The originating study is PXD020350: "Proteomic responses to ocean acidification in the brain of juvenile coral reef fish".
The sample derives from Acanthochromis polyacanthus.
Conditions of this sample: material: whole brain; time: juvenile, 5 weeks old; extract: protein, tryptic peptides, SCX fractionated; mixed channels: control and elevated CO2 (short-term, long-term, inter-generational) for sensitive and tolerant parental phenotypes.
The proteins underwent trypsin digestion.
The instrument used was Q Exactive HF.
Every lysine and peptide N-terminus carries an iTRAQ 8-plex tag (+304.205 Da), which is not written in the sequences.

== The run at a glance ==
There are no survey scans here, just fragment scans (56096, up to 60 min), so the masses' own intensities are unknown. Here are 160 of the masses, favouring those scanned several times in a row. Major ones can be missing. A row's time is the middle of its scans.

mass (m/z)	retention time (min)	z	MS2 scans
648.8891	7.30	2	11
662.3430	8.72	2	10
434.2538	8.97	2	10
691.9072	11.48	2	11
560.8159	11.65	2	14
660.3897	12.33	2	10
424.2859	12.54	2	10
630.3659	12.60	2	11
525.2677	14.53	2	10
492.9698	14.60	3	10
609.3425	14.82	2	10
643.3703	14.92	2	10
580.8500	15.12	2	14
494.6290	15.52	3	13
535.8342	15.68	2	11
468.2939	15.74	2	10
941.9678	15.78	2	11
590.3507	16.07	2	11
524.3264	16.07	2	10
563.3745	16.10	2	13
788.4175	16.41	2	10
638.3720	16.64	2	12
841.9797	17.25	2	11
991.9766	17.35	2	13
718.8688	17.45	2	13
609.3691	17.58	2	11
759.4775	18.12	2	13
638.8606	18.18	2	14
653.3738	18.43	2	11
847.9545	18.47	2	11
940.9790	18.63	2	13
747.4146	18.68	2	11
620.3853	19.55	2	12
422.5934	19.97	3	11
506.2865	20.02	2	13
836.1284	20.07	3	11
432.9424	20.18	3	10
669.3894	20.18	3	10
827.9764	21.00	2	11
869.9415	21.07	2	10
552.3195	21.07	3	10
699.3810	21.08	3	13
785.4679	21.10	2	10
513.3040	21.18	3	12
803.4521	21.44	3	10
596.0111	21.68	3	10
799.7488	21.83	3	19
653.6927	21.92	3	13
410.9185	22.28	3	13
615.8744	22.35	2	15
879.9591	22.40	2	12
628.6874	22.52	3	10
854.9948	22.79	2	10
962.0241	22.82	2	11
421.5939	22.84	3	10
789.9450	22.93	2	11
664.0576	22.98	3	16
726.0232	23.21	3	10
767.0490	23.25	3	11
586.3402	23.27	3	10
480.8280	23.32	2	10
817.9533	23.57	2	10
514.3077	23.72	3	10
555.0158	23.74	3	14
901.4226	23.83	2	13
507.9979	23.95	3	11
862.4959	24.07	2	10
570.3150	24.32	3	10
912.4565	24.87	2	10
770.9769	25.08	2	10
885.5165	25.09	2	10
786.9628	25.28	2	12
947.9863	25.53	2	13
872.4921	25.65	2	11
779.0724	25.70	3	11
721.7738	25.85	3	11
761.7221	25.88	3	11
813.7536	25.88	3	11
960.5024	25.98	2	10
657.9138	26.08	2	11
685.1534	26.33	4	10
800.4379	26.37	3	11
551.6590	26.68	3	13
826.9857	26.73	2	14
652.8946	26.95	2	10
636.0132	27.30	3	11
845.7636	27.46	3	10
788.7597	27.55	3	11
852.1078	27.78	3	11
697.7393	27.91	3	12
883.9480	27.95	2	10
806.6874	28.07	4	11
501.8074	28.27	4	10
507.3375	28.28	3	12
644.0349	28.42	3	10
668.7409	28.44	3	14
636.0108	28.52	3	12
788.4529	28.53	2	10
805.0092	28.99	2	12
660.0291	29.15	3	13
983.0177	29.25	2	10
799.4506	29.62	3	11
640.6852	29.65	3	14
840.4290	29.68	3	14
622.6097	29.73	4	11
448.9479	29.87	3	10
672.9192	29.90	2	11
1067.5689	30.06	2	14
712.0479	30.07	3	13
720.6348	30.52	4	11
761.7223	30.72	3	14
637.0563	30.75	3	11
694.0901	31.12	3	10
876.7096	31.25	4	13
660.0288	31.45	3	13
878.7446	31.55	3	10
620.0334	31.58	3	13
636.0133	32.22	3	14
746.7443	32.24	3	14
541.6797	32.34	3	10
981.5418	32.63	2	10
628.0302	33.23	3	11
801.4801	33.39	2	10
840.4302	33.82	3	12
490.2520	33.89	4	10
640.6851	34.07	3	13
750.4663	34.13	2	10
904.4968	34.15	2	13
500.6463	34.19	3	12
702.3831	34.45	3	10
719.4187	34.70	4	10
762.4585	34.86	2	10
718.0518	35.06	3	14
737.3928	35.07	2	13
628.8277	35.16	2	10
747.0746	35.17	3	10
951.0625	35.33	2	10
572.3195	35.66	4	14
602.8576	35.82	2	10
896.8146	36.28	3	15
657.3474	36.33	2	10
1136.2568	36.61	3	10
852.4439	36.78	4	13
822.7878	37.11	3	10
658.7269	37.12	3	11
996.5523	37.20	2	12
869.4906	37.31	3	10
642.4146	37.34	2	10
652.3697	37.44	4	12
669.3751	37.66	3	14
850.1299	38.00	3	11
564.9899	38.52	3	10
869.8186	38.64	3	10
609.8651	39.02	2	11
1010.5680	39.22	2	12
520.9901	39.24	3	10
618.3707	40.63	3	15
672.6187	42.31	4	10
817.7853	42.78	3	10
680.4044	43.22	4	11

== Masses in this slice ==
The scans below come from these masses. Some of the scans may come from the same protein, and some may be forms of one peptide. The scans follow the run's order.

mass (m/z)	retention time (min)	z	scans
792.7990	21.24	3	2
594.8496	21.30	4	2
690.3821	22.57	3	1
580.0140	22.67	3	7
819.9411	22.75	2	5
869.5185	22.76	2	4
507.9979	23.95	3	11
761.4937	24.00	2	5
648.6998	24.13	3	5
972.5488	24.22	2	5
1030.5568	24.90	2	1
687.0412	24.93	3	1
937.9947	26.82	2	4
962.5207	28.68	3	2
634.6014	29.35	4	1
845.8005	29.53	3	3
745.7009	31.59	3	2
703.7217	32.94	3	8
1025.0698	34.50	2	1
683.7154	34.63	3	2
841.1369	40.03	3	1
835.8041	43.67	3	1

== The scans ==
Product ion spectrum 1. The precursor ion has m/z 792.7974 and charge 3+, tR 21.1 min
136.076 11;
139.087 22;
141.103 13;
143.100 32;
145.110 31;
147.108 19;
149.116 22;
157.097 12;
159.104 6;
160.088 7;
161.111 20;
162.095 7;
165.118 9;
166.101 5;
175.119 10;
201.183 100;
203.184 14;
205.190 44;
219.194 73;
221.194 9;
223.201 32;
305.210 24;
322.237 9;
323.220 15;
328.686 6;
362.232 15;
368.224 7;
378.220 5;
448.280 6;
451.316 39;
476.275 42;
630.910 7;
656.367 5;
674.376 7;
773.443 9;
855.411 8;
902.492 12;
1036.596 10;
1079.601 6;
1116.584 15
Match: GNPTVEVDLYTKK (99%)
Peak assignments: 451.32: y_1; 630.91: y_5^2; 362.23: b_1; 476.28: b_2; 674.38: b_4; 773.44: b_5; 902.49: b_6; 1116.58: b_8; 656.37: b_4-H2O; 448.28: a_2; 136.08: imm. Y; 305.21: intact tag

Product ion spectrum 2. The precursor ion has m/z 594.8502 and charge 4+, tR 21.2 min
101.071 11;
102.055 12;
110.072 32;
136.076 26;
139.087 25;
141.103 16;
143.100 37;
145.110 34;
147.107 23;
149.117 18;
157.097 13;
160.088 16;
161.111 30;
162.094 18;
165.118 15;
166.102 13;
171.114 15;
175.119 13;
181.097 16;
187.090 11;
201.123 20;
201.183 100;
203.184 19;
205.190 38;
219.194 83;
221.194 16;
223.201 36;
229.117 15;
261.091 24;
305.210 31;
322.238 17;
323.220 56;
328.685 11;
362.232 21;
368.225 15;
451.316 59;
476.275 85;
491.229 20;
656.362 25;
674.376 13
The same neutral mass as scan 1, at another charge and at about the same time. Recurring here: scan 1's b_1, b_2, b_4 and y_1.
Match: GNPTVEVDLYTKK (90%)
Peak assignments: 451.32: y_1; 362.23: b_1; 476.28: b_2; 674.38: b_4; 656.36: b_4-H2O; 102.06: imm. E; 136.08: imm. Y; 305.21: intact tag

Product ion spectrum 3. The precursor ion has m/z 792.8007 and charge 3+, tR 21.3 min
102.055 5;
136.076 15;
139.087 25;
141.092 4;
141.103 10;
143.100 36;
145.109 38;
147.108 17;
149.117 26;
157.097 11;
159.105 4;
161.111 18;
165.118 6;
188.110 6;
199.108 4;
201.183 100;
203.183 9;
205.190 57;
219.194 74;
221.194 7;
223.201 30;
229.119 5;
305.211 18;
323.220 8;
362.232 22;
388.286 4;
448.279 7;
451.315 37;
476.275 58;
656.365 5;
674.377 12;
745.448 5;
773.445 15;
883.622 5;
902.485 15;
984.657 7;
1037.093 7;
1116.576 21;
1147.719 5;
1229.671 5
The same neutral mass as scan 2, at another charge and at about the same time. Shared peaks include that scan's b_1, b_2, b_4 and y_1.
Match: GNPTVEVDLYTKK (99%)
Peak assignments: 451.32: y_1; 883.62: y_2; 984.66: y_3; 1147.72: y_4; 362.23: b_1; 476.28: b_2; 674.38: b_4; 773.45: b_5; 902.49: b_6; 1116.58: b_8; 1229.67: b_9; 656.37: b_4-H2O; 448.28: a_2; 745.45: a_5; 102.06: imm. E; 136.08: imm. Y; 305.21: intact tag

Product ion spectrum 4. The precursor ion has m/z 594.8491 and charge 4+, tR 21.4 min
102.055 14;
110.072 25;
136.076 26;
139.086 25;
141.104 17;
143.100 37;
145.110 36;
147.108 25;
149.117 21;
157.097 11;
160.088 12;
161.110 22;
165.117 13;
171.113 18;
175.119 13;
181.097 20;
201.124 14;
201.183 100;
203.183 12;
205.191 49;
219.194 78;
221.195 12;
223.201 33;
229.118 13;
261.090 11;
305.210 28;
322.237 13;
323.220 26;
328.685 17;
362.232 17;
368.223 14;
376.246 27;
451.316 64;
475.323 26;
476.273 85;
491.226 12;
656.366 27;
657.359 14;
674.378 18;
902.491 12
Same neutral mass as scan 1, at another charge and at about the same time. Recurring here: scan 1's b_1, b_2, b_4, b_6 and y_1.
Match: GNPTVEVDLYTKK (90%)
Peak assignments: 451.32: y_1; 362.23: b_1; 476.27: b_2; 674.38: b_4; 902.49: b_6; 656.37: b_4-H2O; 657.36: b_4-NH3; 102.06: imm. E; 136.08: imm. Y; 305.21: intact tag

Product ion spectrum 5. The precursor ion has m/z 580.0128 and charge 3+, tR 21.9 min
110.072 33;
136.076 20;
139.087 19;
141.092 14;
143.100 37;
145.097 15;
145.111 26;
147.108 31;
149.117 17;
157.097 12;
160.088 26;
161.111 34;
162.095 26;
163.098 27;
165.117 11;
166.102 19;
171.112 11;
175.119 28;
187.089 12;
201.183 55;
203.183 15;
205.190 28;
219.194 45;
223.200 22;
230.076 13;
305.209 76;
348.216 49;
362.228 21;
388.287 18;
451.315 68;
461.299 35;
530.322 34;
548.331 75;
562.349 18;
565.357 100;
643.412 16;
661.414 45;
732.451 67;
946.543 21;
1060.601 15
Match: GVSIAVDNINK (99%)
Peak assignments: 451.32: y_1; 565.36: y_2; 362.23: b_1; 461.30: b_2; 548.33: b_3; 661.41: b_4; 732.45: b_5; 946.54: b_7; 530.32: b_3-H2O; 305.21: intact tag

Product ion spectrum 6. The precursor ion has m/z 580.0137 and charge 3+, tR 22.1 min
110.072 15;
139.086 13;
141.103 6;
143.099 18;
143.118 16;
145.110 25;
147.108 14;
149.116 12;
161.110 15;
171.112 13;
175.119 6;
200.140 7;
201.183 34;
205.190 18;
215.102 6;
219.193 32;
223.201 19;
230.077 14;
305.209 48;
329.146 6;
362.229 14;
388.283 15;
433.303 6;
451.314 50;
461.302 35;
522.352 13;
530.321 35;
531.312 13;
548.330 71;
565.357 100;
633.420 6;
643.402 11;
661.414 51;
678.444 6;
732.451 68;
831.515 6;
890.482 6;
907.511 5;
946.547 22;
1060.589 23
The same precursor as scan 5 and at about the same time. Recurring here: that scan's b_1, b_2, b_3, b_4, b_5, b_7, y_1 and y_2.
Match: GVSIAVDNINK (99%)
Peak assignments: 451.31: y_1; 565.36: y_2; 678.44: y_3; 907.51: y_5; 362.23: b_1; 461.30: b_2; 548.33: b_3; 661.41: b_4; 732.45: b_5; 831.52: b_6; 946.55: b_7; 1060.59: b_8; 890.48: y_5-NH3; 530.32: b_3-H2O; 643.40: b_4-H2O; 433.30: a_2; 633.42: a_4; 143.12: internal AV-CO; 171.11: internal AV; 215.10: internal VD; 230.08: internal DN; 329.15: internal VDN; 305.21: intact tag

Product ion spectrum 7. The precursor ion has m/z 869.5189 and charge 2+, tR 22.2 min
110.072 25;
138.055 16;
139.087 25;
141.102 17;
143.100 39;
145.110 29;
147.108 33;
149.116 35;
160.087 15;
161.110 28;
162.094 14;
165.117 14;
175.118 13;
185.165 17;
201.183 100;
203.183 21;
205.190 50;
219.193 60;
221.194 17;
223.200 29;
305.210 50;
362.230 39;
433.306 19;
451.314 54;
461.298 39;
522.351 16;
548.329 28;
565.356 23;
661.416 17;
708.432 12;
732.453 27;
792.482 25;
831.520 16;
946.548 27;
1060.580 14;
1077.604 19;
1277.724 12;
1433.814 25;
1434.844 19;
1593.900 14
The same neutral mass as scan 6, in a different charge state and at about the same time. Recurring here: scan 6's b_3, b_4, b_5, b_6, b_7, b_8, y_1 and y_2.
Match: GVSIAVDNINK (99%)
Peak assignments: 451.31: y_1; 565.36: y_2; 792.48: y_4; 1077.60: y_7; 1277.72: y_9; 362.23: b_1; 461.30: b_2; 548.33: b_3; 661.42: b_4; 732.45: b_5; 831.52: b_6; 946.55: b_7; 1060.58: b_8; 433.31: a_2; 305.21: intact tag

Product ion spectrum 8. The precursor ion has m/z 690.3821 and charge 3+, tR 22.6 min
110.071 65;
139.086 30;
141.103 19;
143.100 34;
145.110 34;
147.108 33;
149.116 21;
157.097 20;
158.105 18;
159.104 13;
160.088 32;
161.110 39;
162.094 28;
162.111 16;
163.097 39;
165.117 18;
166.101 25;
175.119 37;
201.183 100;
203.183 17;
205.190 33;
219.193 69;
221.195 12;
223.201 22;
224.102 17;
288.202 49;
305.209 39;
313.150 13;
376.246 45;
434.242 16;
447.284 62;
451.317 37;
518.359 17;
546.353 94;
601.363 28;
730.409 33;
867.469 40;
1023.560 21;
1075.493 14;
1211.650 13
Match: AAVPSGASTGVHEALELR (99%)
Peak assignments: 175.12: y_1; 288.20: y_2; 601.36: y_5; 730.41: y_6; 867.47: y_7; 434.24: y_7^2; 1023.56: y_9; 1211.65: y_11; 376.25: b_1; 447.28: b_2; 546.35: b_3; 518.36: a_3; 313.15: internal PSGA; 110.07: imm. H

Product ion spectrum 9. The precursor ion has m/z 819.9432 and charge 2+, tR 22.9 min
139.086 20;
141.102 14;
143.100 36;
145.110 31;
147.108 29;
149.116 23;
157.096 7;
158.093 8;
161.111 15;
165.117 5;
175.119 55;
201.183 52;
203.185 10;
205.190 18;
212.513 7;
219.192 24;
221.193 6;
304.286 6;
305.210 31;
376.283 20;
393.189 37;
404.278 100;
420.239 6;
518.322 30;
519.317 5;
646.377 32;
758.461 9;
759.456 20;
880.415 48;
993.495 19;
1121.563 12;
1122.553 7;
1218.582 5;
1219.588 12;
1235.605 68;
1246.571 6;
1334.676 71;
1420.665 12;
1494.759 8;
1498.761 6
Match: VNQIGTVTESMR (99%)
Peak assignments: 175.12: y_1; 393.19: y_3; 880.42: y_8; 993.50: y_9; 1121.56: y_10; 1235.61: y_11; 404.28: b_1; 518.32: b_2; 646.38: b_3; 759.46: b_4; 158.09: y_1-NH3; 1218.58: y_11-NH3; 376.28: a_1; 305.21: intact tag

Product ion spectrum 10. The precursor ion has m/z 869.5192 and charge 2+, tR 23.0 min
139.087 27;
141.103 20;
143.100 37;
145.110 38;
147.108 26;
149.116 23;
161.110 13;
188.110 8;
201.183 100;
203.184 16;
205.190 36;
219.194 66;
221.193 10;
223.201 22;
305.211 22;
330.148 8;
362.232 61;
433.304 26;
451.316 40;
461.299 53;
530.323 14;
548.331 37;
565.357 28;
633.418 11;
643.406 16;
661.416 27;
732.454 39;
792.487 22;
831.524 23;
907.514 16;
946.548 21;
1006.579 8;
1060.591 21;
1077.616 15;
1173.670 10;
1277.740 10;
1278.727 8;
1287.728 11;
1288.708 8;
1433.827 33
The same precursor as scan 7. Shared peaks include scan 7's b_6, b_7, b_8, y_1, y_2, y_4, y_7 and y_9.
Match: GVSIAVDNINK (99%)
Peak assignments: 451.32: y_1; 565.36: y_2; 792.49: y_4; 907.51: y_5; 1006.58: y_6; 1077.62: y_7; 1277.74: y_9; 362.23: b_1; 461.30: b_2; 548.33: b_3; 661.42: b_4; 732.45: b_5; 831.52: b_6; 946.55: b_7; 1060.59: b_8; 1173.67: b_9; 1287.73: b_10; 530.32: b_3-H2O; 643.41: b_4-H2O; 433.30: a_2; 633.42: a_4; 305.21: intact tag

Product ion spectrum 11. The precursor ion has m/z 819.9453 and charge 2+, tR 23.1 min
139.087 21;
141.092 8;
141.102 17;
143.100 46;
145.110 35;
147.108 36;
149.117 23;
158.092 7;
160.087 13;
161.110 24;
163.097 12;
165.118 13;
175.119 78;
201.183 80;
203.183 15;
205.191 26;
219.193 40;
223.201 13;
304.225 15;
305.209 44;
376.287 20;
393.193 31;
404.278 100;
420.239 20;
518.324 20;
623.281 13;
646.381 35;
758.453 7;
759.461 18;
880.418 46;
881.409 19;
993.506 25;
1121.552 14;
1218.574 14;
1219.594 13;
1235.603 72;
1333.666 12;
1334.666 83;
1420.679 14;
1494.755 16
Same precursor as scan 9 and at about the same time. Shared peaks include scan 9's b_3, b_4, y_1, y_3, y_8, y_9, y_10 and y_11.
Match: VNQIGTVTESMR (99%)
Peak assignments: 175.12: y_1; 393.19: y_3; 623.28: y_5; 880.42: y_8; 993.51: y_9; 1121.55: y_10; 1235.60: y_11; 404.28: b_1; 518.32: b_2; 646.38: b_3; 759.46: b_4; 158.09: y_1-NH3; 1218.57: y_11-NH3; 376.29: a_1

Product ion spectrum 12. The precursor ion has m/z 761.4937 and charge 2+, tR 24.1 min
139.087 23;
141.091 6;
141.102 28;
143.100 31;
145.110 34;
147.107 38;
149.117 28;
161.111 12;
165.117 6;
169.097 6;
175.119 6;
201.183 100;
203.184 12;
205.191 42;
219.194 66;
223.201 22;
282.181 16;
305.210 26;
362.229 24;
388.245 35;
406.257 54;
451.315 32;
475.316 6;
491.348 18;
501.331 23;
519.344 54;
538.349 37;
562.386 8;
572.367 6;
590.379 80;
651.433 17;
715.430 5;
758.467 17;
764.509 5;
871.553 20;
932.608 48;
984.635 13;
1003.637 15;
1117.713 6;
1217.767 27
Match: TIAPALISK (99%)
Peak assignments: 451.32: y_1; 538.35: y_2; 651.43: y_3; 764.51: y_4; 932.61: y_6; 1003.64: y_7; 406.26: b_1; 519.34: b_2; 590.38: b_3; 758.47: b_5; 871.55: b_6; 984.64: b_7; 501.33: b_2-H2O; 572.37: b_3-H2O; 491.35: a_2; 562.39: a_3; 141.10: internal AP-CO; 169.10: internal AP; 282.18: internal IAP; 305.21: intact tag

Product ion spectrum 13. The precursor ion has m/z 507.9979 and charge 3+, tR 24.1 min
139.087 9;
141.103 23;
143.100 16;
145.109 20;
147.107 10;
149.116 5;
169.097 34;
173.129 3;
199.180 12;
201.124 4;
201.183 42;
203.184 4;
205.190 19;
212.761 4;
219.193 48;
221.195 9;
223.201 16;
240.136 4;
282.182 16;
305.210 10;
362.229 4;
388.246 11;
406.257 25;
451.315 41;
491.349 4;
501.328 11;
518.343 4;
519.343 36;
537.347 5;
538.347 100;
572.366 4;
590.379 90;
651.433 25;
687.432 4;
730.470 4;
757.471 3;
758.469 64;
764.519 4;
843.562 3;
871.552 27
Same neutral mass as scan 12, in a different charge state and at about the same time. Shared peaks include scan 12's b_2, b_3, b_5, b_6, y_1, y_2, y_3 and y_4.
Match: TIAPALISK (99%)
Peak assignments: 451.32: y_1; 538.35: y_2; 651.43: y_3; 764.52: y_4; 406.26: b_1; 519.34: b_2; 590.38: b_3; 687.43: b_4; 758.47: b_5; 871.55: b_6; 501.33: b_2-H2O; 572.37: b_3-H2O; 491.35: a_2; 730.47: a_5; 843.56: a_6; 141.10: internal AP-CO; 169.10: internal AP; 173.13: internal IS-CO; 201.12: internal IS; 240.14: internal APA; 282.18: internal IAP; 305.21: intact tag

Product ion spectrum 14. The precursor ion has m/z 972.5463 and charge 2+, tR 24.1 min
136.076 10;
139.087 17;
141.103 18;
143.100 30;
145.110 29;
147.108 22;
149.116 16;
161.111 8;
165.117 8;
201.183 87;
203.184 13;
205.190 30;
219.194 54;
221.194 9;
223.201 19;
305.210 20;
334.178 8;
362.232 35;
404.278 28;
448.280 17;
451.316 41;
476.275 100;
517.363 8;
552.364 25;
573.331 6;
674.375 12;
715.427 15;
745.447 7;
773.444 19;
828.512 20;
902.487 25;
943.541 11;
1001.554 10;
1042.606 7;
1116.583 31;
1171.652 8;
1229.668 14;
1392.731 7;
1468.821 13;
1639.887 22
Relative to scan 4, the neutral mass is about 432.29 Da lighter. Shared peaks include that scan's b_1, b_2, b_4, b_6 and y_1.
Match: GNPTVEVDLYTK (99%)
Peak assignments: 451.32: y_1; 552.36: y_2; 715.43: y_3; 828.51: y_4; 943.54: y_5; 1042.61: y_6; 1171.65: y_7; 1468.82: y_10; 362.23: b_1; 476.28: b_2; 573.33: b_3; 674.38: b_4; 773.44: b_5; 902.49: b_6; 1001.55: b_7; 1116.58: b_8; 1229.67: b_9; 1392.73: b_10; 448.28: a_2; 745.45: a_5; 136.08: imm. Y; 305.21: intact tag

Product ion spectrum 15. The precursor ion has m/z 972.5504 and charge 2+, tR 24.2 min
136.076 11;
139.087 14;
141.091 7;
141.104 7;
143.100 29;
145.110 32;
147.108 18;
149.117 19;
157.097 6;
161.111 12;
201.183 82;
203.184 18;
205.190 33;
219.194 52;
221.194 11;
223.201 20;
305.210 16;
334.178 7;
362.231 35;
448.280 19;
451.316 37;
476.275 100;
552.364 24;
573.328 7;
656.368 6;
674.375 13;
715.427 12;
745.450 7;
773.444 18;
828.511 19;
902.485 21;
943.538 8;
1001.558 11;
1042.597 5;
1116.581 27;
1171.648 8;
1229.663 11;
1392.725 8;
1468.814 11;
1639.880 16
The same precursor as scan 14 and at about the same time. The peaks in common include scan 14's y_1, y_2, y_3, y_4, y_5, y_6, y_7 and y_10.
Match: GNPTVEVDLYTK (99%)
Peak assignments: 451.32: y_1; 552.36: y_2; 715.43: y_3; 828.51: y_4; 943.54: y_5; 1042.60: y_6; 1171.65: y_7; 1468.81: y_10; 362.23: b_1; 476.28: b_2; 573.33: b_3; 674.38: b_4; 773.44: b_5; 902.49: b_6; 1001.56: b_7; 1116.58: b_8; 1229.66: b_9; 1392.73: b_10; 656.37: b_4-H2O; 448.28: a_2; 745.45: a_5; 136.08: imm. Y; 305.21: intact tag

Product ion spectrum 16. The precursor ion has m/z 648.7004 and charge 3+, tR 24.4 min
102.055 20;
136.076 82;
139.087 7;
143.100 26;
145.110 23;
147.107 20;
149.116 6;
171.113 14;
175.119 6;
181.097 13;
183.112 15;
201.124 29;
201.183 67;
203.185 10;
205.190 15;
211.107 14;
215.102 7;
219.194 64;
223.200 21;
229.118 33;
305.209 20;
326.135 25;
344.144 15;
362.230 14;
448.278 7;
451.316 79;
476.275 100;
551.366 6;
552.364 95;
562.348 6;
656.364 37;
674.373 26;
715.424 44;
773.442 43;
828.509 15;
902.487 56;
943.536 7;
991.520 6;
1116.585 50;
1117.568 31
The same neutral mass as scan 14, at another charge and at about the same time. Recurring here: that scan's b_5, b_6, b_8, y_1, y_2, y_3, y_4 and y_5.
Match: GNPTVEVDLYTK (99%)
Peak assignments: 451.32: y_1; 552.36: y_2; 715.42: y_3; 828.51: y_4; 943.54: y_5; 362.23: b_1; 476.28: b_2; 674.37: b_4; 773.44: b_5; 902.49: b_6; 1116.59: b_8; 656.36: b_4-H2O; 448.28: a_2; 183.11: internal TV-H2O; 201.12: internal TV; 211.11: internal VE-H2O; 215.10: internal VD; 229.12: internal VE; 326.14: internal EVD-H2O; 344.14: internal EVD; 102.06: imm. E; 136.08: imm. Y; 305.21: intact tag

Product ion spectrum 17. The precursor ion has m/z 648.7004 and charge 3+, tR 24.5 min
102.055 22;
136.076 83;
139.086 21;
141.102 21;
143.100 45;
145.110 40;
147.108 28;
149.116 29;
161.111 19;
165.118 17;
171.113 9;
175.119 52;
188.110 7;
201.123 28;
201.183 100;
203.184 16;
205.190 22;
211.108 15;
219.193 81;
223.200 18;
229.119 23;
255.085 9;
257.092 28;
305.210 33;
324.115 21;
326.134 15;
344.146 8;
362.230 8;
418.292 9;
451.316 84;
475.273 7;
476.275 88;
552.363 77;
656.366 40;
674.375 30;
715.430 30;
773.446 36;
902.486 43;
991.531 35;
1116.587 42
Same precursor as scan 16 and at about the same time. The peaks in common include that scan's b_2, b_4, b_5, b_6, b_8, y_1, y_2 and y_3.
Match: GNPTVEVDLYTK (99%)
Peak assignments: 451.32: y_1; 552.36: y_2; 715.43: y_3; 362.23: b_1; 476.28: b_2; 674.38: b_4; 773.45: b_5; 902.49: b_6; 1116.59: b_8; 656.37: b_4-H2O; 201.12: internal TV; 211.11: internal VE-H2O; 229.12: internal VE; 326.13: internal EVD-H2O; 344.15: internal EVD; 102.06: imm. E; 136.08: imm. Y; 305.21: intact tag

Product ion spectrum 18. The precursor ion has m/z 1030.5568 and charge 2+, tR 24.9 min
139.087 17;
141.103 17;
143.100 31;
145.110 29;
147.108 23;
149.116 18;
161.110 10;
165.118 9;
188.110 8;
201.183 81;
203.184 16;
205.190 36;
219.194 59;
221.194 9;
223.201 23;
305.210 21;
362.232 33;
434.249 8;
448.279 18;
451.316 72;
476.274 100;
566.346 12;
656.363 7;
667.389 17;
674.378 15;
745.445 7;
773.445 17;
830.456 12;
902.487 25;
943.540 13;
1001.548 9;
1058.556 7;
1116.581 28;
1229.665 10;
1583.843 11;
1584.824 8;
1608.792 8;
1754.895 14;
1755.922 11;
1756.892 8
Match: GNPTVEVDLYTDK at M+1 (99%)
Peak assignments: 451.32: y_1; 566.35: y_2; 667.39: y_3; 830.46: y_4; 943.54: y_5; 1058.56: y_6; 1583.84: y_11; 362.23: b_1; 476.27: b_2; 674.38: b_4; 773.45: b_5; 902.49: b_6; 1001.55: b_7; 1116.58: b_8; 1229.67: b_9; 1608.79: b_12; 656.36: b_4-H2O; 448.28: a_2; 745.45: a_5; 305.21: intact tag

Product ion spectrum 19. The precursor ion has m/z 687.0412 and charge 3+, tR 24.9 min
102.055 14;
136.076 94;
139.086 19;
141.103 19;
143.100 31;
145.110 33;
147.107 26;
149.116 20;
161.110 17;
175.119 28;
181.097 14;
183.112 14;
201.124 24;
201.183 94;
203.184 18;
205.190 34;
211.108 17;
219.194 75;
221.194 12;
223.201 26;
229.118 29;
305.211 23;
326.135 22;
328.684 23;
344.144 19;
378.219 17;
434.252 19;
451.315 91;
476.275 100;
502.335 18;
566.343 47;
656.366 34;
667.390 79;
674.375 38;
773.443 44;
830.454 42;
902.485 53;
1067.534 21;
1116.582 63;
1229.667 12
Match: GNPTVEVDLYTDK (99%)
Peak assignments: 451.32: y_1; 566.34: y_2; 667.39: y_3; 830.45: y_4; 476.28: b_2; 674.38: b_4; 773.44: b_5; 902.49: b_6; 1116.58: b_8; 1229.67: b_9; 656.37: b_4-H2O; 183.11: internal TV-H2O; 201.12: internal TV; 211.11: internal VE-H2O; 229.12: internal VE; 326.14: internal EVD-H2O; 344.14: internal EVD; 102.06: imm. E; 136.08: imm. Y; 305.21: intact tag

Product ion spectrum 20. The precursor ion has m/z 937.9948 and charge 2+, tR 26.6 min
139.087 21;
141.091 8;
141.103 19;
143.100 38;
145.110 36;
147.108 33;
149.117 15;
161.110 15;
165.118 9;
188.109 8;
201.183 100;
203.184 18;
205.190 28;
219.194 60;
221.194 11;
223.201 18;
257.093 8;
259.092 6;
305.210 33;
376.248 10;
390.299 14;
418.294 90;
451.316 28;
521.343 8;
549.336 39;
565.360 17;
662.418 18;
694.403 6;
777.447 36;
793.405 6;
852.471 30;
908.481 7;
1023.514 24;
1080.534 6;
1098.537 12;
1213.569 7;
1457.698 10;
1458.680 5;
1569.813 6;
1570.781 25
Match: LMLDMDGTENK (99%)
Peak assignments: 451.32: y_1; 565.36: y_2; 694.40: y_3; 852.47: y_5; 1098.54: y_7; 1213.57: y_8; 1457.70: y_10; 418.29: b_1; 549.34: b_2; 662.42: b_3; 777.45: b_4; 908.48: b_5; 1023.51: b_6; 1080.53: b_7; 390.30: a_1; 521.34: a_2; 305.21: intact tag

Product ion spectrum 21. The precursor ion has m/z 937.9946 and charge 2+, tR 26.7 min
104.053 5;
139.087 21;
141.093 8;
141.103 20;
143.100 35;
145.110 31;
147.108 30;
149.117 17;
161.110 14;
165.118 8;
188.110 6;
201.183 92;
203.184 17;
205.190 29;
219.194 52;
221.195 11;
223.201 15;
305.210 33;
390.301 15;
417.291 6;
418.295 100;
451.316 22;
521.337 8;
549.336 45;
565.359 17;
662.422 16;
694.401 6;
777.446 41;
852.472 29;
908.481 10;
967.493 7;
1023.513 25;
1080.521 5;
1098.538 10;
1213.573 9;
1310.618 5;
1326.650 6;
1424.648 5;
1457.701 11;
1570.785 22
The same precursor as scan 20 and at about the same time. Recurring here: that scan's b_7, y_1, y_2, y_3, y_5, y_7, y_8 and y_10.
Match: LMLDMDGTENK (99%)
Peak assignments: 451.32: y_1; 565.36: y_2; 694.40: y_3; 852.47: y_5; 967.49: y_6; 1098.54: y_7; 1213.57: y_8; 1326.65: y_9; 1457.70: y_10; 418.30: b_1; 549.34: b_2; 662.42: b_3; 777.45: b_4; 908.48: b_5; 1023.51: b_6; 1080.52: b_7; 1310.62: b_9; 1424.65: b_10; 390.30: a_1; 521.34: a_2; 104.05: imm. M; 305.21: intact tag

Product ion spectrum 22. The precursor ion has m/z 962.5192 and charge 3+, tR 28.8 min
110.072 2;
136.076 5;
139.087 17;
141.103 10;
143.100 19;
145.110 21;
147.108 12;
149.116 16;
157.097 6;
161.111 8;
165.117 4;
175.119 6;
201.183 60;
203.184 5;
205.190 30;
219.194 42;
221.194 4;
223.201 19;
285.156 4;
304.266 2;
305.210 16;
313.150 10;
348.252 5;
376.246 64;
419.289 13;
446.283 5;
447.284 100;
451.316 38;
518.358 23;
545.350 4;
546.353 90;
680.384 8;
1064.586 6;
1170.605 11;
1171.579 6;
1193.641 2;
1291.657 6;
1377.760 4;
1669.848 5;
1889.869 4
Match: AAVPSGASTGIYEALELRDNDK (90%)
Peak assignments: 451.32: y_1; 680.38: y_3; 1064.59: y_6; 1193.64: y_7; 1377.76: y_9; 1669.85: y_11; 1170.61: y_19^2; 376.25: b_1; 447.28: b_2; 546.35: b_3; 348.25: a_1; 419.29: a_2; 518.36: a_3; 313.15: internal PSGA; 136.08: imm. Y; 305.21: intact tag

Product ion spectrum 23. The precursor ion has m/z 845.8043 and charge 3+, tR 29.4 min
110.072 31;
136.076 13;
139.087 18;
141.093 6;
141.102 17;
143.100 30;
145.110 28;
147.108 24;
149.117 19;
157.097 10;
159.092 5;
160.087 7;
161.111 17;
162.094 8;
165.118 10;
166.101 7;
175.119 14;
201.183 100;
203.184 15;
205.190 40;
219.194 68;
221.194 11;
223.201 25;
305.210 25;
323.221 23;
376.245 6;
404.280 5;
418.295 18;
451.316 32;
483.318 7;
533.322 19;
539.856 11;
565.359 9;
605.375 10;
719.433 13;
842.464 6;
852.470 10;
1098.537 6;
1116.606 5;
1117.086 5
Relative to scan 20, this peptide measures about 660.42 Da heavier. The peaks in common include that scan's b_1, y_1, y_2, y_5 and y_7.
Match: IDKLMLDMDGTENK (99%)
Peak assignments: 451.32: y_1; 565.36: y_2; 852.47: y_5; 1098.54: y_7; 418.30: b_1; 533.32: b_2; 483.32: b_3^2; 539.86: b_4^2; 605.38: b_5^2; 719.43: b_7^2; 842.46: b_9^2; 305.21: intact tag

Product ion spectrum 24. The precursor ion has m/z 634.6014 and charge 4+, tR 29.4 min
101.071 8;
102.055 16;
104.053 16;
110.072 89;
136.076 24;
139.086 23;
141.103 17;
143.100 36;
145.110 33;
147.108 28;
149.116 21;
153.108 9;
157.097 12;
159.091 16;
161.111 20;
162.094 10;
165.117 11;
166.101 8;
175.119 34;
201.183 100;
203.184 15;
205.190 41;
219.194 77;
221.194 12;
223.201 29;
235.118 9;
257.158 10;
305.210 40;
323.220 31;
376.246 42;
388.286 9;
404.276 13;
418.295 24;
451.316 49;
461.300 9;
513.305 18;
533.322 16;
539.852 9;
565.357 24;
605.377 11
The same neutral mass as scan 23, in a different charge state and at about the same time. Recurring here: scan 23's b_1, b_2, b_4^2, b_5^2, y_1 and y_2.
Match: IDKLMLDMDGTENK (90%)
Peak assignments: 451.32: y_1; 565.36: y_2; 418.30: b_1; 533.32: b_2; 539.85: b_4^2; 605.38: b_5^2; 102.06: imm. E; 104.05: imm. M; 305.21: intact tag

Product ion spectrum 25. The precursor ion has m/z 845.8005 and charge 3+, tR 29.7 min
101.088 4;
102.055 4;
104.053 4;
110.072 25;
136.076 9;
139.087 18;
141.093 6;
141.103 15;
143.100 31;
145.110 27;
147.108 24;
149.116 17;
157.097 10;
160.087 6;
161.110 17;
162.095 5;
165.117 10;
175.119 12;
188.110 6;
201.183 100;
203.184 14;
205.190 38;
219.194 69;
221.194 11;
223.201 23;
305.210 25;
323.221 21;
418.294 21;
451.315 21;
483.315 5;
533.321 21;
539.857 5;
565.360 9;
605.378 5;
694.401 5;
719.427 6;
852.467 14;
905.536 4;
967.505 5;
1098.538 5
The same neutral mass as scan 24, at another charge and at about the same time. The peaks in common include scan 24's b_1, b_2, b_4^2, b_5^2, y_1 and y_2.
Match: IDKLMLDMDGTENK (99%)
Peak assignments: 451.32: y_1; 565.36: y_2; 694.40: y_3; 852.47: y_5; 967.51: y_6; 1098.54: y_7; 418.29: b_1; 533.32: b_2; 483.32: b_3^2; 539.86: b_4^2; 605.38: b_5^2; 719.43: b_7^2; 102.06: imm. E; 104.05: imm. M; 305.21: intact tag

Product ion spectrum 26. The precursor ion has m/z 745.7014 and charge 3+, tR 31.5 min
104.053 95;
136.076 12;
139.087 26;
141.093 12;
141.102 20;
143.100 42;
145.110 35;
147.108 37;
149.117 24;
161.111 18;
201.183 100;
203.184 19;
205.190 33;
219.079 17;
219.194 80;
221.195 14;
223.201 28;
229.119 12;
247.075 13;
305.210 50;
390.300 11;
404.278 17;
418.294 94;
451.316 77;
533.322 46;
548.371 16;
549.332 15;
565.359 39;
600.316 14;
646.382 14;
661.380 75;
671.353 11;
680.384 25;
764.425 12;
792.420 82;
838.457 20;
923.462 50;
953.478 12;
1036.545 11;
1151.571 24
Match: IDQMMIDMDGTDNK (99%)
Peak assignments: 451.32: y_1; 565.36: y_2; 680.38: y_3; 838.46: y_5; 953.48: y_6; 418.29: b_1; 533.32: b_2; 661.38: b_3; 792.42: b_4; 923.46: b_5; 1036.55: b_6; 1151.57: b_7; 390.30: a_1; 764.43: a_4; 219.08: internal DM-CO; 229.12: internal ID; 247.08: internal DM; 104.05: imm. M; 305.21: intact tag

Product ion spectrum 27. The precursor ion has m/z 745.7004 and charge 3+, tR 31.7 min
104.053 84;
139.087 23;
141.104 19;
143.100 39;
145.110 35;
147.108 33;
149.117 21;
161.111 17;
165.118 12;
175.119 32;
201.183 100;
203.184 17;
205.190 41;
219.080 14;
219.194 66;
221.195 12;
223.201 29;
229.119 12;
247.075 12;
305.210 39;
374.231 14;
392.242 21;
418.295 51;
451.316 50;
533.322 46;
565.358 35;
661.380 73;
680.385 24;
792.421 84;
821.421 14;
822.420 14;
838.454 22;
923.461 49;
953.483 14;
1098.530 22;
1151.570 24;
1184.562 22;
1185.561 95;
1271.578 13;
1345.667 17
The same precursor as scan 26 and at about the same time. Recurring here: scan 26's b_4, b_5, b_7, y_1, y_2, y_3, y_5 and y_6.
Match: IDQMMIDMDGTDNK (99%)
Peak assignments: 451.32: y_1; 565.36: y_2; 680.39: y_3; 838.45: y_5; 953.48: y_6; 418.30: b_1; 533.32: b_2; 661.38: b_3; 792.42: b_4; 923.46: b_5; 1151.57: b_7; 821.42: y_5-NH3; 219.08: internal DM-CO; 229.12: internal ID; 247.08: internal DM; 104.05: imm. M; 305.21: intact tag; 822.42: y_5-NH3 isotope

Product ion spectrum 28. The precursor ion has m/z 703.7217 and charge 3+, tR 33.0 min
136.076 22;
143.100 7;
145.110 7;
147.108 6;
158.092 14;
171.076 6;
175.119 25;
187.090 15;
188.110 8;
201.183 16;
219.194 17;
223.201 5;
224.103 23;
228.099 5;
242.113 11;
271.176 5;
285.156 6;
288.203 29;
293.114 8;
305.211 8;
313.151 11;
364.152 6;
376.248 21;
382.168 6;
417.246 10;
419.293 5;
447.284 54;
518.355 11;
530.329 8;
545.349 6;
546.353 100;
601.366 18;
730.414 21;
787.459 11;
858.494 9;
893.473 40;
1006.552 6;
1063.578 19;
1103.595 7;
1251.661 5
Compared with scan 22, the neutral mass is about 776.39 Da lighter. Recurring here: that scan's b_1, b_2 and b_3. Moved by the same mass: that scan's y_7 to 417.25 (y_3 here), y_9 to 601.37 (y_5 here), y_11 to 893.47 (y_7 here).
Match: AAVPSGASTGIYEALELR (99%)
Peak assignments: 175.12: y_1; 288.20: y_2; 417.25: y_3; 530.33: y_4; 601.37: y_5; 730.41: y_6; 893.47: y_7; 1006.55: y_8; 1063.58: y_9; 1251.66: y_11; 376.25: b_1; 447.28: b_2; 546.35: b_3; 787.46: b_6; 858.49: b_7; 1103.60: b_10; 158.09: y_1-NH3; 271.18: y_2-NH3; 419.29: a_2; 518.36: a_3; 224.10: internal PSG-H2O; 242.11: internal PSG; 293.11: internal YE; 313.15: internal PSGA; 364.15: internal YEA; 136.08: imm. Y; 305.21: intact tag

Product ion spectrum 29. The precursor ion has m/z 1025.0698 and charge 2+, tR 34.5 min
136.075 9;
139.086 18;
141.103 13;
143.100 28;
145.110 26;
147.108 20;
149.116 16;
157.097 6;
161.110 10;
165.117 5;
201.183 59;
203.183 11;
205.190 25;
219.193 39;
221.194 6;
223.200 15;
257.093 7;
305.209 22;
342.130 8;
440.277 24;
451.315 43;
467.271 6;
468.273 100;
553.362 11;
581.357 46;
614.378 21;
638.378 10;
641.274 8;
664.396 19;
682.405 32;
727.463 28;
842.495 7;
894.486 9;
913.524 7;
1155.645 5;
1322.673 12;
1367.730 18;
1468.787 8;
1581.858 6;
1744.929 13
Match: YITPDELADLYK (99%)
Peak assignments: 451.32: y_1; 614.38: y_2; 727.46: y_3; 842.50: y_4; 913.52: y_5; 1155.65: y_7; 1367.73: y_9; 1468.79: y_10; 1581.86: y_11; 468.27: b_1; 581.36: b_2; 682.41: b_3; 894.49: b_5; 1322.67: b_9; 664.40: b_3-H2O; 440.28: a_1; 553.36: a_2; 342.13: internal PDE; 641.27: internal PDELAD; 136.08: imm. Y; 305.21: intact tag

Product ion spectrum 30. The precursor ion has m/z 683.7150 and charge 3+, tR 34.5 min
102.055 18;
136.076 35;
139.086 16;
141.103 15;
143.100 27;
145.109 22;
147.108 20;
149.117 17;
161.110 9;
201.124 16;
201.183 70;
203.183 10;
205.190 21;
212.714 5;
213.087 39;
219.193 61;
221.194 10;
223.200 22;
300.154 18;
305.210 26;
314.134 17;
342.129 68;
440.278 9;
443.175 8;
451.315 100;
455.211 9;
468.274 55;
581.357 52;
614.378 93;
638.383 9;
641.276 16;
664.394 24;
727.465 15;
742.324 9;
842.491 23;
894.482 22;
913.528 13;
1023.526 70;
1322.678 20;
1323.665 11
The same neutral mass as scan 29, at another charge and at about the same time. Shared peaks include scan 29's b_2, b_5, b_9, y_1, y_2, y_3, y_4 and y_5.
Match: YITPDELADLYK (99%)
Peak assignments: 451.32: y_1; 614.38: y_2; 727.47: y_3; 842.49: y_4; 913.53: y_5; 468.27: b_1; 581.36: b_2; 894.48: b_5; 1023.53: b_6; 1322.68: b_9; 664.39: b_3-H2O; 440.28: a_1; 213.09: internal PD; 300.15: internal LAD; 314.13: internal TPD; 342.13: internal PDE; 443.18: internal TPDE; 455.21: internal PDEL; 641.28: internal PDELAD; 102.06: imm. E; 136.08: imm. Y; 305.21: intact tag

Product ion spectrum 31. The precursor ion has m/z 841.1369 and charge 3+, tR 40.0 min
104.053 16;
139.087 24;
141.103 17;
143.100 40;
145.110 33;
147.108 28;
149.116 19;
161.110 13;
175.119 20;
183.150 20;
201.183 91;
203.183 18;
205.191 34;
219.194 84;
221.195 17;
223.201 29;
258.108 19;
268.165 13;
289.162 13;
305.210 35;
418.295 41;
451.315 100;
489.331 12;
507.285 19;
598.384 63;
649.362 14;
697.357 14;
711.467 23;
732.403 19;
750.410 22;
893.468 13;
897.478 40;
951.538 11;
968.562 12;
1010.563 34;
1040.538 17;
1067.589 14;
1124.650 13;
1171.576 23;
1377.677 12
Match: LAM[+15.9949]QEFMILPIGASTFK (99%)
Peak assignments: 451.32: y_1; 598.38: y_2; 1124.65: y_8; 418.30: b_1; 489.33: b_2; 893.47: b_5; 1040.54: b_6; 1171.58: b_7; 268.17: internal PIG; 104.05: imm. M; 305.21: intact tag

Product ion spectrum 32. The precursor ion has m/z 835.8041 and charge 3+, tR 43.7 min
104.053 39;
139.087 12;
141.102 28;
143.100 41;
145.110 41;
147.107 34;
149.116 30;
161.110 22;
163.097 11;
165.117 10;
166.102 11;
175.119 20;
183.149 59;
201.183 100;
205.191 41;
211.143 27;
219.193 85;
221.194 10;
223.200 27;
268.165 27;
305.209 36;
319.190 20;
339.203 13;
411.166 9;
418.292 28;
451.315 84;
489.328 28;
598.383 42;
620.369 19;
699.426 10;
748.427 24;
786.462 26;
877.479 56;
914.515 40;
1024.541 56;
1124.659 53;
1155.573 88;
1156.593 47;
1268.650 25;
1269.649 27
Relative to scan 31, the neutral mass is about 16.00 Da lighter. Recurring here: scan 31's b_1, b_2, y_1, y_2 and y_8. Moved by the same mass: scan 31's b_5 to 877.48, b_6 to 1024.54, b_7 to 1155.57.
Match: LAMQEFMILPIGASTFK (99%)
Peak assignments: 451.32: y_1; 598.38: y_2; 699.43: y_3; 786.46: y_4; 914.52: y_6; 1124.66: y_8; 418.29: b_1; 489.33: b_2; 620.37: b_3; 748.43: b_4; 877.48: b_5; 1024.54: b_6; 1155.57: b_7; 1268.65: b_8; 183.15: internal LP-CO; 211.14: internal LP; 268.17: internal PIG; 339.20: internal PIGA; 104.05: imm. M; 305.21: intact tag; 1269.65: b_8 isotope

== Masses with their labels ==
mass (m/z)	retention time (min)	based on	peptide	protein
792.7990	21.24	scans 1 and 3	GNPTVEVDLYTKK	phosphopyruvate hydratase (A0A3Q1GHD0)
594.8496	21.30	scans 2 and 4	GNPTVEVDLYTKK	phosphopyruvate hydratase (A0A3Q1GHD0)
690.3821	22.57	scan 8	AAVPSGASTGVHEALELR	a variant or close relative of phosphopyruvate hydratase (A0A3Q1GHD0)
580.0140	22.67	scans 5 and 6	GVSIAVDNINK	phosphopyruvate hydratase (A0A3Q1GHD0)
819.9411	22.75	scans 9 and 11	VNQIGTVTESMR	a variant or close relative of phosphopyruvate hydratase (A0A3Q1GHD0)
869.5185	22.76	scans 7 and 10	GVSIAVDNINK	phosphopyruvate hydratase (A0A3Q1GHD0)
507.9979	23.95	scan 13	TIAPALISK	phosphopyruvate hydratase (A0A3Q1GHD0)
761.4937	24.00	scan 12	TIAPALISK	phosphopyruvate hydratase (A0A3Q1GHD0)
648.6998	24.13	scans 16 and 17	GNPTVEVDLYTK	phosphopyruvate hydratase (A0A3Q1GHD0)
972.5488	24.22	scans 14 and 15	GNPTVEVDLYTK	phosphopyruvate hydratase (A0A3Q1GHD0)
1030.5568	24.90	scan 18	GNPTVEVDLYTDK at M+1	a variant or close relative of phosphopyruvate hydratase (A0A3Q1GHD0)
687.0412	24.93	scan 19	GNPTVEVDLYTDK	a variant or close relative of phosphopyruvate hydratase (A0A3Q1GHD0)
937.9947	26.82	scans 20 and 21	LMLDMDGTENK	phosphopyruvate hydratase (A0A3Q1GHD0)
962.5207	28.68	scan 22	AAVPSGASTGIYEALELRDNDK	phosphopyruvate hydratase (A0A3Q1GHD0)
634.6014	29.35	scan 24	IDKLMLDMDGTENK	phosphopyruvate hydratase (A0A3Q1GHD0)
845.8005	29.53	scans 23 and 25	IDKLMLDMDGTENK	phosphopyruvate hydratase (A0A3Q1GHD0)
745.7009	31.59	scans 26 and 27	IDQMMIDMDGTDNK	a variant or close relative of phosphopyruvate hydratase (A0A3Q1GHD0)
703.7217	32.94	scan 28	AAVPSGASTGIYEALELR	phosphopyruvate hydratase (A0A3Q1GHD0)
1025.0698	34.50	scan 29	YITPDELADLYK	a variant or close relative of phosphopyruvate hydratase (A0A3Q1GHD0)
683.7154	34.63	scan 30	YITPDELADLYK	a variant or close relative of phosphopyruvate hydratase (A0A3Q1GHD0)
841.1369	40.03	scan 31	LAM[+15.9949]QEFMILPIGASTFK	a variant or close relative of phosphopyruvate hydratase (A0A3Q1GHD0)
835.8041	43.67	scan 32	LAMQEFMILPIGASTFK	a variant or close relative of phosphopyruvate hydratase (A0A3Q1GHD0)

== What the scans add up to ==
- Scans 1, 2, 3, 4, 5, 6, 7, 8, 9, 10, 11, 12, 13, 14, 15, 16, 17, 18, 19, 20, 21, 22, 23, 24, 25, 26, 27, 28, 29, 30, 31 and 32: 14 peptides of phosphopyruvate hydratase (A0A3Q1GHD0) or of its close relatives.